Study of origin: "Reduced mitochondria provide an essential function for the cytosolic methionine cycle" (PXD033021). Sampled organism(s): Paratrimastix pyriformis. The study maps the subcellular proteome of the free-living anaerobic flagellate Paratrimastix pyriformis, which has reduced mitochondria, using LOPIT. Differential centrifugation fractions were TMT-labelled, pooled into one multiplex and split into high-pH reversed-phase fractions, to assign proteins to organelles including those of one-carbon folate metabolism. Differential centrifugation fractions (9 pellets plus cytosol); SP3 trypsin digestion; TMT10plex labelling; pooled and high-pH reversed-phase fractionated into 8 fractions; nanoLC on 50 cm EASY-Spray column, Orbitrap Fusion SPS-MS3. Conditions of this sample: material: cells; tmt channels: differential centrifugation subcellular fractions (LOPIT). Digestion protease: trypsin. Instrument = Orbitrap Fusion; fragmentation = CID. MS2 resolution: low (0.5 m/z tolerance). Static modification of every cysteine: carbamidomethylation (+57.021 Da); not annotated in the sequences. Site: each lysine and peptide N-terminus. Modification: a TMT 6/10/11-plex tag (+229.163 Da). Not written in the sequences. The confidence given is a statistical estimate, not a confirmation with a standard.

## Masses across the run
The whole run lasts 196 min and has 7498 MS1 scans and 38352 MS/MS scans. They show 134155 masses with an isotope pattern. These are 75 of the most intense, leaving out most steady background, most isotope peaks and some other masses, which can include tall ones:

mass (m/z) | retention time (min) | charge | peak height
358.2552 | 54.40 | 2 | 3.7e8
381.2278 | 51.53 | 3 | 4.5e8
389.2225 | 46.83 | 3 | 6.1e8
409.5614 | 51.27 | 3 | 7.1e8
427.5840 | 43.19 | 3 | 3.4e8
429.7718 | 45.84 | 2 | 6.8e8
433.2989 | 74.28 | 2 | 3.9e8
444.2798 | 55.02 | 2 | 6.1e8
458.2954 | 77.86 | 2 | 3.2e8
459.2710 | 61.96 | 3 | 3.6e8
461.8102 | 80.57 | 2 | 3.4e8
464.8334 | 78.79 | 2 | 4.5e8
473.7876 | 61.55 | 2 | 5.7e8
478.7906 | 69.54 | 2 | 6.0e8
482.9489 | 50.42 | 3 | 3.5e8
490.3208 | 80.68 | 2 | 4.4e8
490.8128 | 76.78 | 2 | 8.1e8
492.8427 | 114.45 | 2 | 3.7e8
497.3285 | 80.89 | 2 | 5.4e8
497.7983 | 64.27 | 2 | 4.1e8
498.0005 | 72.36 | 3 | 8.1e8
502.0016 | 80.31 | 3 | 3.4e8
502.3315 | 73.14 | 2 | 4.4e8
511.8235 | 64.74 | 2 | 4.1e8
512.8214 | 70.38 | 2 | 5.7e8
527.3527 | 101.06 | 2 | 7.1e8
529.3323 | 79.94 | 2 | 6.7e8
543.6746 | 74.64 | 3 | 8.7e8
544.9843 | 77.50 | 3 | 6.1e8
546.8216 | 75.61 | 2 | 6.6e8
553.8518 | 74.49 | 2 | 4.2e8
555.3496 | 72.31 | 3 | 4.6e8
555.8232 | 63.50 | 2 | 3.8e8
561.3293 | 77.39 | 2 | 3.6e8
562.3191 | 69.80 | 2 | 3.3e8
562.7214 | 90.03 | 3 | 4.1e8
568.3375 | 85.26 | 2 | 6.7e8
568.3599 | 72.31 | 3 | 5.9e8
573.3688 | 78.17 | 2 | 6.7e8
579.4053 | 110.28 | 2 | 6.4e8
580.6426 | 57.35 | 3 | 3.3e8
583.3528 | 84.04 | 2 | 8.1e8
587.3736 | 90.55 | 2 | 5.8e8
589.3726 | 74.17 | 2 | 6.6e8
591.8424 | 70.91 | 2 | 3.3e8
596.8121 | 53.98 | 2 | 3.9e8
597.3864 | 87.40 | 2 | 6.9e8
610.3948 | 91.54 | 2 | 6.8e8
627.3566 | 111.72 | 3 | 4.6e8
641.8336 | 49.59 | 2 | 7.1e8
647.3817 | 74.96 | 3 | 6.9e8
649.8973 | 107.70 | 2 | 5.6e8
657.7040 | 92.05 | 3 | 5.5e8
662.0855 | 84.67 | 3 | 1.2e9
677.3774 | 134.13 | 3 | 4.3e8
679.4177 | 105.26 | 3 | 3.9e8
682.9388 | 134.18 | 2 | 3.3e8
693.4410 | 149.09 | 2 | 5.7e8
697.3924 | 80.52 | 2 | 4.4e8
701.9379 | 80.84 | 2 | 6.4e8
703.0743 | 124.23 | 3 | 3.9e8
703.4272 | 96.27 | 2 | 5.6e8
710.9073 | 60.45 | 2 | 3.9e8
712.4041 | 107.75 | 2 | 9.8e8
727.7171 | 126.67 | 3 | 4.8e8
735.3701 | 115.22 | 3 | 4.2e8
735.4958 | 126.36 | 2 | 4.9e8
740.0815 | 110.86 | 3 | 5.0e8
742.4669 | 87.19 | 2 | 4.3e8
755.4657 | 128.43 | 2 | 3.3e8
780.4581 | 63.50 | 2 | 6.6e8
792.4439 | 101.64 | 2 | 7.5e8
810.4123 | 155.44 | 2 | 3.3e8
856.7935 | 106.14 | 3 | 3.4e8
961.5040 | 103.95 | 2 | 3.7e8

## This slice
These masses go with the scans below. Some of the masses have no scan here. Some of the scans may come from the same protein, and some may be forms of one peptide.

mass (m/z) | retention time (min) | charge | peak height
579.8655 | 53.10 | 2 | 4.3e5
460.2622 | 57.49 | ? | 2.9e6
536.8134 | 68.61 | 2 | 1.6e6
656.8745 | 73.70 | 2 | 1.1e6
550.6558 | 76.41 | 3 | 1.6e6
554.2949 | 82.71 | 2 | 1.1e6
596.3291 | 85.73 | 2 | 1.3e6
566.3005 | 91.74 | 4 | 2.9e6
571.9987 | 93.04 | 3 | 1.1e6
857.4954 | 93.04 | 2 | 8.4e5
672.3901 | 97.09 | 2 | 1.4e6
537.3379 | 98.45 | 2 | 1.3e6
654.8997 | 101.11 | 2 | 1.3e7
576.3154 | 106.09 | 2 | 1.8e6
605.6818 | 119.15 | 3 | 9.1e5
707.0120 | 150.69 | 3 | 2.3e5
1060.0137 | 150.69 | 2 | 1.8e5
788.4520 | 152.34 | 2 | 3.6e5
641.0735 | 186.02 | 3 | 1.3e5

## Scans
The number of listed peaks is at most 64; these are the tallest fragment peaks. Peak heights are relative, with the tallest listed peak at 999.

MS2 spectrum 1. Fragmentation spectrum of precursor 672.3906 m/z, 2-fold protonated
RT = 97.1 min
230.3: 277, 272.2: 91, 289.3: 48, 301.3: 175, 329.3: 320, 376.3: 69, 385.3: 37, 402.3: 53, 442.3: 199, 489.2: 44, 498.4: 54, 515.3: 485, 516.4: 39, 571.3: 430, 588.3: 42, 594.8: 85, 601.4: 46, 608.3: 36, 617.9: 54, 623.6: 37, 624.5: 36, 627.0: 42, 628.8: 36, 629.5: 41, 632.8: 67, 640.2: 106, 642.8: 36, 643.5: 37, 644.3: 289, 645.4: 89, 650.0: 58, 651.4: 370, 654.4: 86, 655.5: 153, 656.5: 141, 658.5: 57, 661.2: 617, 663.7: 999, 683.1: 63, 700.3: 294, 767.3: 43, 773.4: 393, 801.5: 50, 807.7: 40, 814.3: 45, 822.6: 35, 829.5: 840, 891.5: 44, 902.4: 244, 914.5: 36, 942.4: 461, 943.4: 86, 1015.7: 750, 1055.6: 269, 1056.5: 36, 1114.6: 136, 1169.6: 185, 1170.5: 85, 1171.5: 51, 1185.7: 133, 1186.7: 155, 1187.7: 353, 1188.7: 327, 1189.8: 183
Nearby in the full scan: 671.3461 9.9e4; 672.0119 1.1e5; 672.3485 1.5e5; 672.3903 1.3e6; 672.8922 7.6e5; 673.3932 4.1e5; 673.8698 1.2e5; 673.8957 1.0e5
Peptide candidates:
* VLEEELINR 0.99
From: Armadillo-type protein (PAPYR_1914, A0ABQ8URK1)
Explained peaks:
301.3,a1
329.3,b1
385.3,y3-NH3
402.3,y3
442.3,b2
515.3,y4
516.4,y4 isotope
571.3,b3
644.3,y5
645.4,y5 isotope
663.7,precursor-H2O++
700.3,b4
773.4,y6
801.5,a5
829.5,b5
902.4,y7
942.4,b6
943.4,b6 isotope
1015.7,y8
1055.6,b7
1056.5,b7 isotope
1169.6,b8
1170.5,b8 isotope

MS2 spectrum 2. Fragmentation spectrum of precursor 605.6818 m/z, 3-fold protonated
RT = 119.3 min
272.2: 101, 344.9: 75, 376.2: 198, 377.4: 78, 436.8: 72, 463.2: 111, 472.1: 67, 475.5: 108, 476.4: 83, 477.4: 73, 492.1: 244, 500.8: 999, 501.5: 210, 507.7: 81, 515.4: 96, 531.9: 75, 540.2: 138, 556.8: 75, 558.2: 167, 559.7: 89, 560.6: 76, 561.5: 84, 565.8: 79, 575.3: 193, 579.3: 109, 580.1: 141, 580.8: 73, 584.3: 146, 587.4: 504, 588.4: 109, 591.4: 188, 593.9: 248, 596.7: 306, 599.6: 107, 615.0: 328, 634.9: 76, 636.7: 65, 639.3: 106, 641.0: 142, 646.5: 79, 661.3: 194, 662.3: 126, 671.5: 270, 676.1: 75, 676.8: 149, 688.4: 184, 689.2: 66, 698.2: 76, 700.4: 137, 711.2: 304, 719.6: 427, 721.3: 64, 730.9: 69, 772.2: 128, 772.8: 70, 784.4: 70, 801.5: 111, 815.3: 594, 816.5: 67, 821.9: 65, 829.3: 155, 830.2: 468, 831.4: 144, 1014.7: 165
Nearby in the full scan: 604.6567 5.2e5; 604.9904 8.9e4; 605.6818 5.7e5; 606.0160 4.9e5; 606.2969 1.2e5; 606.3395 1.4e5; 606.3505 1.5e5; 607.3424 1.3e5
Peptide candidates:
* ELDLDQAILFRPR 0.99
From: DmX protein 2 (PAPYR_9463, A0ABQ8UBZ1)
Explained peaks:
272.2,y2
344.9,y5++
436.8,y7++
500.8,y8++
507.7,b7++
558.2,y9++ or y4-NH3
575.3,y4
587.4,b3
588.4,b3 isotope
615.0,y10++
671.5,y5-NH3
688.4,y5
700.4,b4
784.4,y6-NH3
801.5,y6
815.3,b5
816.5,b5 isotope
1014.7,b7

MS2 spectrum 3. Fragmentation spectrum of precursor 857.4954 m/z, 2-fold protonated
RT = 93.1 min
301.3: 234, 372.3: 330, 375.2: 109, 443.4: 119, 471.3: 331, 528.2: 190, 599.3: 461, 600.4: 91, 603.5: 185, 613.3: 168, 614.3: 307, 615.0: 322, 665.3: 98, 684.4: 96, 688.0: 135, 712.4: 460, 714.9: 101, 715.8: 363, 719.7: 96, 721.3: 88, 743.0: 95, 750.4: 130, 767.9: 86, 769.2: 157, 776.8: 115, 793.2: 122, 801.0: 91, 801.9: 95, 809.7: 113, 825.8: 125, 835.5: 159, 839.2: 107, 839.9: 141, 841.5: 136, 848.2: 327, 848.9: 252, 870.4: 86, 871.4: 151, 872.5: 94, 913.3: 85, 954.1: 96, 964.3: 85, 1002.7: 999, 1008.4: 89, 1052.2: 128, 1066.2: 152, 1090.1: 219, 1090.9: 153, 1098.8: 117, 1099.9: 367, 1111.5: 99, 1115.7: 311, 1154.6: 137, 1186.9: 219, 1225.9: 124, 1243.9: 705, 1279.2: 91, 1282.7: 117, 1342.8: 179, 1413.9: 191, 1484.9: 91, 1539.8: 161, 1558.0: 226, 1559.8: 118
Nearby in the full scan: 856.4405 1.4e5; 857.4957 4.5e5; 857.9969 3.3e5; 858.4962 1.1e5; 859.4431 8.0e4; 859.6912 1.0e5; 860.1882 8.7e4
Peptide candidates:
* AAVGAIGGSIQAATAAR 0.99
From: Armadillo-type protein (PAPYR_1914, A0ABQ8URK1)
Explained peaks:
301.3,b1
372.3,b2
443.4,a3
471.3,b3
528.2,b4
599.3,b5
600.4,b5 isotope
684.4,a6
712.4,b6
848.2,precursor-H2O++
870.4,y9-H2O
1002.7,y11
1115.7,y12
1154.6,b11
1186.9,y13
1225.9,b12
1243.9,y14
1342.8,y15
1413.9,y16
1539.8,b16

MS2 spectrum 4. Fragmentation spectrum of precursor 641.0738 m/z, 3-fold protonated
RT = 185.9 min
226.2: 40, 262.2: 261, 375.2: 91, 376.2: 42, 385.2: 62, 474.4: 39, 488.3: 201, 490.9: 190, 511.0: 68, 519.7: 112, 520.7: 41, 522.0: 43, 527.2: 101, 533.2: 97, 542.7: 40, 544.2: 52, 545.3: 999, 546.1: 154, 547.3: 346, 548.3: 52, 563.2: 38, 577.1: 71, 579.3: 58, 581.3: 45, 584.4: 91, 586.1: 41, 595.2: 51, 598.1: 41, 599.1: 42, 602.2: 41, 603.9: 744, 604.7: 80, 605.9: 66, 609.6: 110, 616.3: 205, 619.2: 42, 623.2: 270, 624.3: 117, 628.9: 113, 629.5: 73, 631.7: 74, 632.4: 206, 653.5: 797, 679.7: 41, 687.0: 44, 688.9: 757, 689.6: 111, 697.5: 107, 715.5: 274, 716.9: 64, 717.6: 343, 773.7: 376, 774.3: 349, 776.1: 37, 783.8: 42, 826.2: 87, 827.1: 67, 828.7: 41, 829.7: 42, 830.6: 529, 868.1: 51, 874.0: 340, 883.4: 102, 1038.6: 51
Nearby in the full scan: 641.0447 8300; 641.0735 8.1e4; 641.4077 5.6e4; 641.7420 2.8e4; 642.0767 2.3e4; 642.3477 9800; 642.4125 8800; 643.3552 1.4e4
Peptide candidates:
* AVALLEGPLLVAGLLSR 0.99
From: DmX protein 2 (PAPYR_9463, A0ABQ8UBZ1)
Explained peaks:
262.2,y2
375.2,y3
488.3,y4
490.9,b8++
519.7,y10++
545.3,y5
546.1,y5 isotope
547.3,b9++
584.4,b4
603.9,b10++
616.3,y6
653.5,b11++
688.9,b12++
697.5,b5
715.5,y7
717.6,b13++
773.7,b14++
830.6,b15++
874.0,b16++
1038.6,y10

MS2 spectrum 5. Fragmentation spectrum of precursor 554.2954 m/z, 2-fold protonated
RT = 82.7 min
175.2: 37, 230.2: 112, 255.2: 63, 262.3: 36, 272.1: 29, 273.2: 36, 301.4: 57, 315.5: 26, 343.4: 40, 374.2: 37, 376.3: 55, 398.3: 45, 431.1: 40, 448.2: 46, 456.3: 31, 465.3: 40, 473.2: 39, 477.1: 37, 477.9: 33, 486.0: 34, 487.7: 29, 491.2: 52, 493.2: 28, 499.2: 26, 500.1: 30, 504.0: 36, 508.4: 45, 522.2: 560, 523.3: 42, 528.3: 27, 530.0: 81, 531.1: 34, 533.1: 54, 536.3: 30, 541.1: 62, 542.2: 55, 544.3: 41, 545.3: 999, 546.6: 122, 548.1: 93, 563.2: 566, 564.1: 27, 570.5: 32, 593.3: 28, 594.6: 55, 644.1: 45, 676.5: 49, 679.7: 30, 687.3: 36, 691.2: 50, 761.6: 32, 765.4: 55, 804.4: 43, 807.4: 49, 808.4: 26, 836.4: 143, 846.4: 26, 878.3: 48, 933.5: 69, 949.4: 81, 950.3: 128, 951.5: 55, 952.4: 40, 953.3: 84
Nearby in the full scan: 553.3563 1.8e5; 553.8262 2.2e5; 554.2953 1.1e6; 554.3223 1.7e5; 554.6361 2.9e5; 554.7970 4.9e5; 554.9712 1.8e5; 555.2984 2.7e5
Peptide candidates:
* AFDLCPR 0.95
From: Acid phosphatase (PAPYR_5979, A0ABQ8UIP0)
Explained peaks:
175.2,y1
255.2,y2-NH3
272.1,y2
448.2,b2
528.3,y4-NH3
563.2,b3
564.1,b3 isotope
676.5,b4
807.4,y6
808.4,y6 isotope
836.4,b5
933.5,b6

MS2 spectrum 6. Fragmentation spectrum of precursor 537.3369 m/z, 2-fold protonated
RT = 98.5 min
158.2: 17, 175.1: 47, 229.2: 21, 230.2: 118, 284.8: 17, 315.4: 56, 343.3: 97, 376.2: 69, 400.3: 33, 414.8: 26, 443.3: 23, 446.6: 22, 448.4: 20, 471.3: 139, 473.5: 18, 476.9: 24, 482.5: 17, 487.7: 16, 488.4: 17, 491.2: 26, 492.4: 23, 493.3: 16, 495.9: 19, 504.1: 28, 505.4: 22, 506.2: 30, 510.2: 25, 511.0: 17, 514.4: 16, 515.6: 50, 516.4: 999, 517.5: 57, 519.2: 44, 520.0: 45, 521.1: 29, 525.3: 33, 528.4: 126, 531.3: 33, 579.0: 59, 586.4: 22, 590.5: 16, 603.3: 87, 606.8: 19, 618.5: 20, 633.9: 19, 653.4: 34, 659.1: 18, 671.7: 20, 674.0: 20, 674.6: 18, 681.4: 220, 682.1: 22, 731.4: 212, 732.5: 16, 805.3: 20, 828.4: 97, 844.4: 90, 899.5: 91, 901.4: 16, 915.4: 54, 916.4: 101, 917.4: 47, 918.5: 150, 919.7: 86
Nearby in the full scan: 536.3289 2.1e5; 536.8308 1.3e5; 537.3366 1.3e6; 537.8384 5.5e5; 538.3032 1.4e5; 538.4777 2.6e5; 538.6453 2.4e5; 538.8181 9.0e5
Peptide candidates:
* LGAPIFAR 0.98
From: DmX protein 2 (PAPYR_9463, A0ABQ8UBZ1)
Explained peaks:
175.1,y1
229.2,y2-NH3
315.4,a1
343.3,b1
376.2,y3-NH3
400.3,b2
443.3,a3
471.3,b3
528.4,precursor-H2O++
586.4,y5-NH3
603.3,y5
681.4,b5
731.4,y7
732.5,y7 isotope
828.4,b6
899.5,b7

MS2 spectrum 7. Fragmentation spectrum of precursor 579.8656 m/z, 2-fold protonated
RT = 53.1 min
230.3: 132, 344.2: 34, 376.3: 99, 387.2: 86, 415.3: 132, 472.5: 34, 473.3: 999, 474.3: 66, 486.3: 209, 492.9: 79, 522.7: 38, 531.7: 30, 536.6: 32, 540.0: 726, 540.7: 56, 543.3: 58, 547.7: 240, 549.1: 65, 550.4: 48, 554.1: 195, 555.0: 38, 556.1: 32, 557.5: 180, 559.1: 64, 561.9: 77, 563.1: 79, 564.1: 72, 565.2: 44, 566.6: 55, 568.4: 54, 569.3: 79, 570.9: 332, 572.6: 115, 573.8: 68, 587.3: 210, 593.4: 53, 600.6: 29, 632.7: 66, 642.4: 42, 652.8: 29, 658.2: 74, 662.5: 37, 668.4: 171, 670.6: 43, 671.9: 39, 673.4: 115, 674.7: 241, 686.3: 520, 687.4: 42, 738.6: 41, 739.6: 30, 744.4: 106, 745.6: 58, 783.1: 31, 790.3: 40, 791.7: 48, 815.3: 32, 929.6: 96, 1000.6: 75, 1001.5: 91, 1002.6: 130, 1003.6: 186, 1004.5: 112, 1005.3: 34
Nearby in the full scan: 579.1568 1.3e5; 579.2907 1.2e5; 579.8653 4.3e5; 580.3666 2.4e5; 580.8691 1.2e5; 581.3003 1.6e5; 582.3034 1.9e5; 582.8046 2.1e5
Peptide candidates:
* GGAATVPK 0.99
From: Armadillo-type protein (PAPYR_1914, A0ABQ8URK1)
Explained peaks:
344.2,b2
376.3,y1
387.2,a3
415.3,b3
473.3,y2
474.3,y2 isotope
486.3,b4
569.3,b5-H2O
570.9,precursor-H2O++
587.3,b5
668.4,b6-H2O
673.4,y4
686.3,b6
687.4,b6 isotope
744.4,y5
745.6,y5 isotope

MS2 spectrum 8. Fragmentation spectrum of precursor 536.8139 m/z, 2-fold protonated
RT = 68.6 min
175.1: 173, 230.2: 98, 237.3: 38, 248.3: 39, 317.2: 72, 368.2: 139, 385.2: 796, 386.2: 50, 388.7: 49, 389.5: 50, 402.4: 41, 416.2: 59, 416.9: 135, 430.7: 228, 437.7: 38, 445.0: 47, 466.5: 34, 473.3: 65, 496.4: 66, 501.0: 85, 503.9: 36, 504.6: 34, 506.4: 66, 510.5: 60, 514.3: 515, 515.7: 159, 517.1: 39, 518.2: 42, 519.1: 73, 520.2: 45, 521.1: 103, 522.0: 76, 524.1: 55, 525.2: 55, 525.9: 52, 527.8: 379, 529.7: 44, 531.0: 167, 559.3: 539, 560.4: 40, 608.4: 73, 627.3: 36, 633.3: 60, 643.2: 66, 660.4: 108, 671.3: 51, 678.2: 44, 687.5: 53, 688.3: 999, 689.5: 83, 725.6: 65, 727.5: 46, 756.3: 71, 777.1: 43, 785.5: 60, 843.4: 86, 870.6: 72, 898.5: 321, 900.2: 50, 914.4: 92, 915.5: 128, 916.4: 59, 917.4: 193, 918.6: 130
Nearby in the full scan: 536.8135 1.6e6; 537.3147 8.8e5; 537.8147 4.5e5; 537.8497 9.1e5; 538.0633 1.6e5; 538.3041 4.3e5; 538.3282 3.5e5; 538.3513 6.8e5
Peptide candidates:
* SLEEPLR 0.50
* SIEEPLR 0.50
These differ only by I and L, which have the same mass.
From: DmX protein 2 (PAPYR_9463, A0ABQ8UBZ1)
Explained peaks for the leading candidate:
175.1,y1
317.2,b1
368.2,y3-NH3
385.2,y3
386.2,y3 isotope
514.3,y4
527.8,precursor-H2O++
559.3,b3
560.4,b3 isotope
643.2,y5
660.4,a4
688.3,b4
756.3,y6
785.5,b5
898.5,b6

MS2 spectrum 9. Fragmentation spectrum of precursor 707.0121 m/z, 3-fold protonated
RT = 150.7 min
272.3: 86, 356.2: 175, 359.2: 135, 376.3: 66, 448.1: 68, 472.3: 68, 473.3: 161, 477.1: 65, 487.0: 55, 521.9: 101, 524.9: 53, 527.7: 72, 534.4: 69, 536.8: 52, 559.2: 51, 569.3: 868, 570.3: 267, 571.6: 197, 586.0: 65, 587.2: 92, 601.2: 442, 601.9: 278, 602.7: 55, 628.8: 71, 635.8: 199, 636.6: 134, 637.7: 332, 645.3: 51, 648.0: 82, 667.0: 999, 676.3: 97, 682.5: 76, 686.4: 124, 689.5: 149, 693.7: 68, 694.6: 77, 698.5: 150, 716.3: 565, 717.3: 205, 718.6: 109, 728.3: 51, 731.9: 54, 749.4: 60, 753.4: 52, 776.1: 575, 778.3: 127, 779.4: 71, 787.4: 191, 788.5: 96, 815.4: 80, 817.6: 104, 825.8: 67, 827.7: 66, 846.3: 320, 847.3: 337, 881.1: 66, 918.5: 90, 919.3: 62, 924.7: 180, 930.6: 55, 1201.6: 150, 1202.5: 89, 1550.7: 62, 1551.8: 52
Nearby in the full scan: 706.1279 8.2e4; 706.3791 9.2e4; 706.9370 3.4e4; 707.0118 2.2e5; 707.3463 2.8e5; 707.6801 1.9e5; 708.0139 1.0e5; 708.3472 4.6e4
Peptide candidates:
* SMPWDPEEMAFPLSPR 0.99
From: Uncharacterized protein (PAPYR_4938, A0ABQ8ULL4)
Explained peaks:
272.3,y2
359.2,y3
448.1,b2
472.3,y4
569.3,y5
570.3,y5 isotope
601.2,b8++
637.7,y11++
667.0,b9++
694.6,y12++
698.5,y6-H2O
716.3,y6
717.3,y6 isotope
776.1,b11++
787.4,y7
788.5,y7 isotope
815.4,b12-H2O++
846.3,b5
881.1,b13++
918.5,y8
919.3,y8 isotope
924.7,b14++
1201.6,b8
1202.5,b8 isotope
1550.7,b11
1551.8,b11 isotope

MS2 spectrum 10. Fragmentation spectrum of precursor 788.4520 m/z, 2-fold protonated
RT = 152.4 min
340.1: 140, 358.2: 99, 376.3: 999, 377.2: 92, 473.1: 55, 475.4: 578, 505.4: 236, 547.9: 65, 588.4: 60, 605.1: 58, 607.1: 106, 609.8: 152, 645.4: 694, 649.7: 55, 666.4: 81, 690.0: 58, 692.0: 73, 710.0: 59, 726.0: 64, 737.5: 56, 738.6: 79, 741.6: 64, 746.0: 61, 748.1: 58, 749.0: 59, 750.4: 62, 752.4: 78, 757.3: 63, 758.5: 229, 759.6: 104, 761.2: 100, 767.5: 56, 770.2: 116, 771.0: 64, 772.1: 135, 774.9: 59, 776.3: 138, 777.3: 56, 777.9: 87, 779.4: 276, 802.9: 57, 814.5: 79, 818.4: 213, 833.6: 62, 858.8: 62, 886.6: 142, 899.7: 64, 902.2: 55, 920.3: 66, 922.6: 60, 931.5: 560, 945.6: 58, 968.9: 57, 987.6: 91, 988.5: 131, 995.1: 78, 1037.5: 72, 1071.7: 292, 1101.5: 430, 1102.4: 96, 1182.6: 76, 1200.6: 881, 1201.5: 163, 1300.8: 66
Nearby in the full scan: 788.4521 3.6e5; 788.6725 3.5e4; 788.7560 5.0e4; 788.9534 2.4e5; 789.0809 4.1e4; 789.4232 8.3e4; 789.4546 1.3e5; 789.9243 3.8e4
Peptide candidates: no peptide assigned

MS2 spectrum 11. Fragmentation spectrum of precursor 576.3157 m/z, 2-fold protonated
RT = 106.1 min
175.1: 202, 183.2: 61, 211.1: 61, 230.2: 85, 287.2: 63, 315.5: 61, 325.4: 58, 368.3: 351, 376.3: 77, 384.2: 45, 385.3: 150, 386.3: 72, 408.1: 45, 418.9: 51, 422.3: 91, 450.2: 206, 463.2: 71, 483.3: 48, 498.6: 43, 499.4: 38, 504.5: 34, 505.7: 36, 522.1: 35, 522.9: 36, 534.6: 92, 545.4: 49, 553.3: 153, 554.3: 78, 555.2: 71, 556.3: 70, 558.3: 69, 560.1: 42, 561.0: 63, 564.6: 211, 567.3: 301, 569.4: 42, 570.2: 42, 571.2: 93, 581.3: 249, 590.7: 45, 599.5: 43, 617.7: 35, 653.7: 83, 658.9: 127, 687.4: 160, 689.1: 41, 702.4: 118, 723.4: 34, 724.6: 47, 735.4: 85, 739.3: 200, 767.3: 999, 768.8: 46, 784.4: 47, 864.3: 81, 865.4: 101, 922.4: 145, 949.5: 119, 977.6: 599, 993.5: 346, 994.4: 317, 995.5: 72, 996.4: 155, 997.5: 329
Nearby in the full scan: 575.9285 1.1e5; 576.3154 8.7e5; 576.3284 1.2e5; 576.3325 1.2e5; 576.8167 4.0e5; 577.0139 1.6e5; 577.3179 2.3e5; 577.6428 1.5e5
Peptide candidates:
* GYMWPLR 0.99
From: Auxin efflux carrier (PAPYR_2925, A0ABQ8USJ6)
Explained peaks:
175.1,y1
287.2,b1
368.3,y3-NH3
385.3,y3
422.3,a2
450.2,b2
553.3,a3
567.3,precursor-H2O++
571.2,y4
581.3,b3
702.4,y5
739.3,a4
767.3,b4
864.3,b5
865.4,y6
949.5,a6
977.6,b6

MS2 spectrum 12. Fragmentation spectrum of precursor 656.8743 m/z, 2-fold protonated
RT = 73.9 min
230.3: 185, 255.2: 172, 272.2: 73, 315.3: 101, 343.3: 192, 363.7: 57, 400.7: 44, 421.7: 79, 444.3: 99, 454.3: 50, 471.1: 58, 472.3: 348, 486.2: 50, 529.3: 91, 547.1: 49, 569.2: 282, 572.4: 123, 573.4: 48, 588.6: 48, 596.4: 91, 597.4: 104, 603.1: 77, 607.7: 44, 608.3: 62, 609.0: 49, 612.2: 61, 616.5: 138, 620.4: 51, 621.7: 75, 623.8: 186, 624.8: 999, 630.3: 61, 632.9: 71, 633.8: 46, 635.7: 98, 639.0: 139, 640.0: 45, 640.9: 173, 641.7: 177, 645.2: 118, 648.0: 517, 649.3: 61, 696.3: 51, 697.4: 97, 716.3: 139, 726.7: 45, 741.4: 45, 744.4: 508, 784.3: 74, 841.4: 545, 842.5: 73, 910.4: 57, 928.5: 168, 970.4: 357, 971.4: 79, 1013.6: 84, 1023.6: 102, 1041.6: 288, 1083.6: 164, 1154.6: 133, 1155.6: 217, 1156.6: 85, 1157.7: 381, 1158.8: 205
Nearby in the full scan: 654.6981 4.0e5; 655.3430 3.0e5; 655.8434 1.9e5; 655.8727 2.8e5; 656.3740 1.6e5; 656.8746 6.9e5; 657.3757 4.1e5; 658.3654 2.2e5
Peptide candidates:
* LEGSQPSLPR 0.99
From: DmX protein 2 (PAPYR_9463, A0ABQ8UBZ1)
Explained peaks:
255.2,y2-NH3
272.2,y2
315.3,a1
343.3,b1
444.3,a2
472.3,y4 or b2
529.3,b3
569.2,y5
616.5,b4
648.0,precursor-H2O++
697.4,y6
744.4,b5
784.3,y7
841.4,y8
842.5,y8 isotope
928.5,b7
970.4,y9
971.4,y9 isotope
1013.6,a8
1023.6,b8-H2O
1041.6,b8

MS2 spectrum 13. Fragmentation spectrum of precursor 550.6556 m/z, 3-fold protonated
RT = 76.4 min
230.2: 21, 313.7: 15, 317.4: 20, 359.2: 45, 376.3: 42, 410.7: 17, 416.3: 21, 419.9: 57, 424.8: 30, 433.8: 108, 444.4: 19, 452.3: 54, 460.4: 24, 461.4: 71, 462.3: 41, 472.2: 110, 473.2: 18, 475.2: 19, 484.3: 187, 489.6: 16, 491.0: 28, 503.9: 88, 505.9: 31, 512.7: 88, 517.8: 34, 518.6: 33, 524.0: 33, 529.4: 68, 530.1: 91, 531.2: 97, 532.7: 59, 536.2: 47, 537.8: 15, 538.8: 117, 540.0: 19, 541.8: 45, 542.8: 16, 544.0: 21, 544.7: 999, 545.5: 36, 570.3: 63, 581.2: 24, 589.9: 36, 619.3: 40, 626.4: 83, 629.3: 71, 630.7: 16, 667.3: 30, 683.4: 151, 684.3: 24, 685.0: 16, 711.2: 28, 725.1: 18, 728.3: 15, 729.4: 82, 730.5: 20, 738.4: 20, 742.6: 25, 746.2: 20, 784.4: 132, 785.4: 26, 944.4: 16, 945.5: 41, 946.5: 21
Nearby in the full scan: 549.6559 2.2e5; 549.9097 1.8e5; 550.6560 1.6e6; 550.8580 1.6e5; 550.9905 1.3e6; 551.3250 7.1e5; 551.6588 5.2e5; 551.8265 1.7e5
Peptide candidates:
* LEVGTHTGPLVAAR 0.99
From: DmX protein 2 (PAPYR_9463, A0ABQ8UBZ1)
Explained peaks:
416.3,y4
433.8,b6++
461.4,y9++
472.2,b2
473.2,b2 isotope
484.3,b7++
503.9,b8-H2O++
512.7,b8++
529.4,y5
531.2,y11-H2O++
544.7,precursor-H2O+++
589.9,y12++
626.4,y6
667.3,b11++
683.4,y7
684.3,y7 isotope
729.4,b5
730.5,b5 isotope
738.4,b13++
784.4,y8
785.4,y8 isotope

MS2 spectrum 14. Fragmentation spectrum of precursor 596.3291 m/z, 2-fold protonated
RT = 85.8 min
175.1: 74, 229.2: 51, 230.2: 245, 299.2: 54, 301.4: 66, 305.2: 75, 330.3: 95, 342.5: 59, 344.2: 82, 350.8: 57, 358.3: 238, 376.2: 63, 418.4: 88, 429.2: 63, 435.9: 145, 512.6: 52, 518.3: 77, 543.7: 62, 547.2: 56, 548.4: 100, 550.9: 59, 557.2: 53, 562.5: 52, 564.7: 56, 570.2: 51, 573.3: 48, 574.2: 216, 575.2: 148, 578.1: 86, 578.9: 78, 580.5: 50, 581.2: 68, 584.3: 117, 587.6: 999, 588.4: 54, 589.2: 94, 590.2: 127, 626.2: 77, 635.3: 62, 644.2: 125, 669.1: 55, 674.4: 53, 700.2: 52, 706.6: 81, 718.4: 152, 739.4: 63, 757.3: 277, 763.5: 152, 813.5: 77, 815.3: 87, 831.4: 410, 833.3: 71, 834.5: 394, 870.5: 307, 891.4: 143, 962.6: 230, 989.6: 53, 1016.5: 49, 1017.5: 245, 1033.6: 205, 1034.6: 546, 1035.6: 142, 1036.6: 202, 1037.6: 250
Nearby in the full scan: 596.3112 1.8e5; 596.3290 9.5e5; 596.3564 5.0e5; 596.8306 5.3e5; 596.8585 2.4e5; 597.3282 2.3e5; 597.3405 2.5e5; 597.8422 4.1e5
Peptide candidates:
* AGCVTLWR 0.99
From: DmX protein 2 (PAPYR_9463, A0ABQ8UBZ1)
Explained peaks:
175.1,y1
330.3,a2
344.2,y2-NH3
358.3,b2
518.3,b3
587.6,precursor-H2O++
674.4,y5
718.4,b5
813.5,b6-H2O
831.4,b6
834.5,y6
891.4,y7
989.6,a7
1017.5,b7

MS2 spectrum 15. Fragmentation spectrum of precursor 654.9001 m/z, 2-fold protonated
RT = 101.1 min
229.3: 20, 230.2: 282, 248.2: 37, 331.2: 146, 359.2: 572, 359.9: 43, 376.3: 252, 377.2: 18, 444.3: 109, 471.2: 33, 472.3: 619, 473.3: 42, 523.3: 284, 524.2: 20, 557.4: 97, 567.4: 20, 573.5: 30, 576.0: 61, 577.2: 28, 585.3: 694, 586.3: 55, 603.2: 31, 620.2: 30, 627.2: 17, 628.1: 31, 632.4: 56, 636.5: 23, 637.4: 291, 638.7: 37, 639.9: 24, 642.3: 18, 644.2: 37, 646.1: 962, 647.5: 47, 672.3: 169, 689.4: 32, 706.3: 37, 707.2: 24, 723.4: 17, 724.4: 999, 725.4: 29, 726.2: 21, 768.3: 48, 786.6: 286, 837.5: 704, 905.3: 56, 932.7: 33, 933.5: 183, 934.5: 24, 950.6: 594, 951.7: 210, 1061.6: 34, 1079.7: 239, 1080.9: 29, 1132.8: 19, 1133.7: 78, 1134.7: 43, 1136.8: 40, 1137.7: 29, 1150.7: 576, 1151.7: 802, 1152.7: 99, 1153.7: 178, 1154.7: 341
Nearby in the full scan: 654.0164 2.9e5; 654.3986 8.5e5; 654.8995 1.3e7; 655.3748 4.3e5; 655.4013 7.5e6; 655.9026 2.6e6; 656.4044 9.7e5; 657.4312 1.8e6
Peptide candidates:
* ELLSNFK 0.99
From: Acid phosphatase (PAPYR_5979, A0ABQ8UIP0)
Explained peaks:
331.2,a1
359.2,b1
376.3,y1
377.2,y1 isotope
444.3,a2
472.3,b2
473.3,b2 isotope
523.3,y2
524.2,y2 isotope
557.4,a3
567.4,b3-H2O
585.3,b3
586.3,b3 isotope
620.2,y3-NH3
637.4,y3
646.1,precursor-H2O++
672.3,b4
724.4,y4
725.4,y4 isotope
768.3,b5-H2O
786.6,b5
837.5,y5
932.7,y6-H2O
933.5,b6
934.5,b6 isotope
950.6,y6
951.7,y6 isotope

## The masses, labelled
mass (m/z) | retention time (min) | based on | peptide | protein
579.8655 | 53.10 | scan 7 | GGAATVPK | Armadillo-type protein (A0ABQ8URK1)
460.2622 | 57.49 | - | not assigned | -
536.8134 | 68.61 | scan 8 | SLEEPLR (I or L uncertain) | DmX protein 2 (A0ABQ8UBZ1)
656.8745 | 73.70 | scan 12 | LEGSQPSLPR | DmX protein 2 (A0ABQ8UBZ1)
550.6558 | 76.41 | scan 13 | LEVGTHTGPLVAAR | DmX protein 2 (A0ABQ8UBZ1)
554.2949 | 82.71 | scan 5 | AFDLCPR | Acid phosphatase (A0ABQ8UIP0)
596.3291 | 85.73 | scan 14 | AGCVTLWR | DmX protein 2 (A0ABQ8UBZ1)
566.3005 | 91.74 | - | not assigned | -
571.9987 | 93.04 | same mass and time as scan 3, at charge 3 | AAVGAIGGSIQAATAAR | Armadillo-type protein (A0ABQ8URK1)
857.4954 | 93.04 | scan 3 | AAVGAIGGSIQAATAAR | Armadillo-type protein (A0ABQ8URK1)
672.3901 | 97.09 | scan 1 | VLEEELINR | Armadillo-type protein (A0ABQ8URK1)
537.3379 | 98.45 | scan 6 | LGAPIFAR | DmX protein 2 (A0ABQ8UBZ1)
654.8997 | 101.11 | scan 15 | ELLSNFK | Acid phosphatase (A0ABQ8UIP0)
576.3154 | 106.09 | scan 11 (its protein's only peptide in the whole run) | GYMWPLR | Auxin efflux carrier (A0ABQ8USJ6) (rests on one peptide)
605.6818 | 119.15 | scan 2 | ELDLDQAILFRPR | DmX protein 2 (A0ABQ8UBZ1)
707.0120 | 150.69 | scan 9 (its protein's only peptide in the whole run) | SMPWDPEEMAFPLSPR | Uncharacterized protein (A0ABQ8ULL4) (rests on one peptide)
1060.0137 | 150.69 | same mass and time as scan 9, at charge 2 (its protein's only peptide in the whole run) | SMPWDPEEMAFPLSPR | Uncharacterized protein (A0ABQ8ULL4) (rests on one peptide)
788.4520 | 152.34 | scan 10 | not assigned | -
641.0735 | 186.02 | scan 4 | AVALLEGPLLVAGLLSR | DmX protein 2 (A0ABQ8UBZ1)

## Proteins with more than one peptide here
- Scans 1, 3 and 7: 3 peptides of Armadillo-type protein (PAPYR_1914, A0ABQ8URK1). These scans cover residues 452-468, 541-548 and 1032-1040 of its 1205 residues.
- Scans 2, 4, 6, 8, 12, 13 and 14: 7 peptides of DmX protein 2 (PAPYR_9463, A0ABQ8UBZ1). These scans cover residues 712-719, 2409-2425, 3321-3333, 3603-3623 and 3710-3727 of its 3948 residues.
- Scans 5 and 15: 2 peptides of Acid phosphatase (PAPYR_5979, A0ABQ8UIP0). These scans cover residues 140-146 and 248-254 of its 428 residues.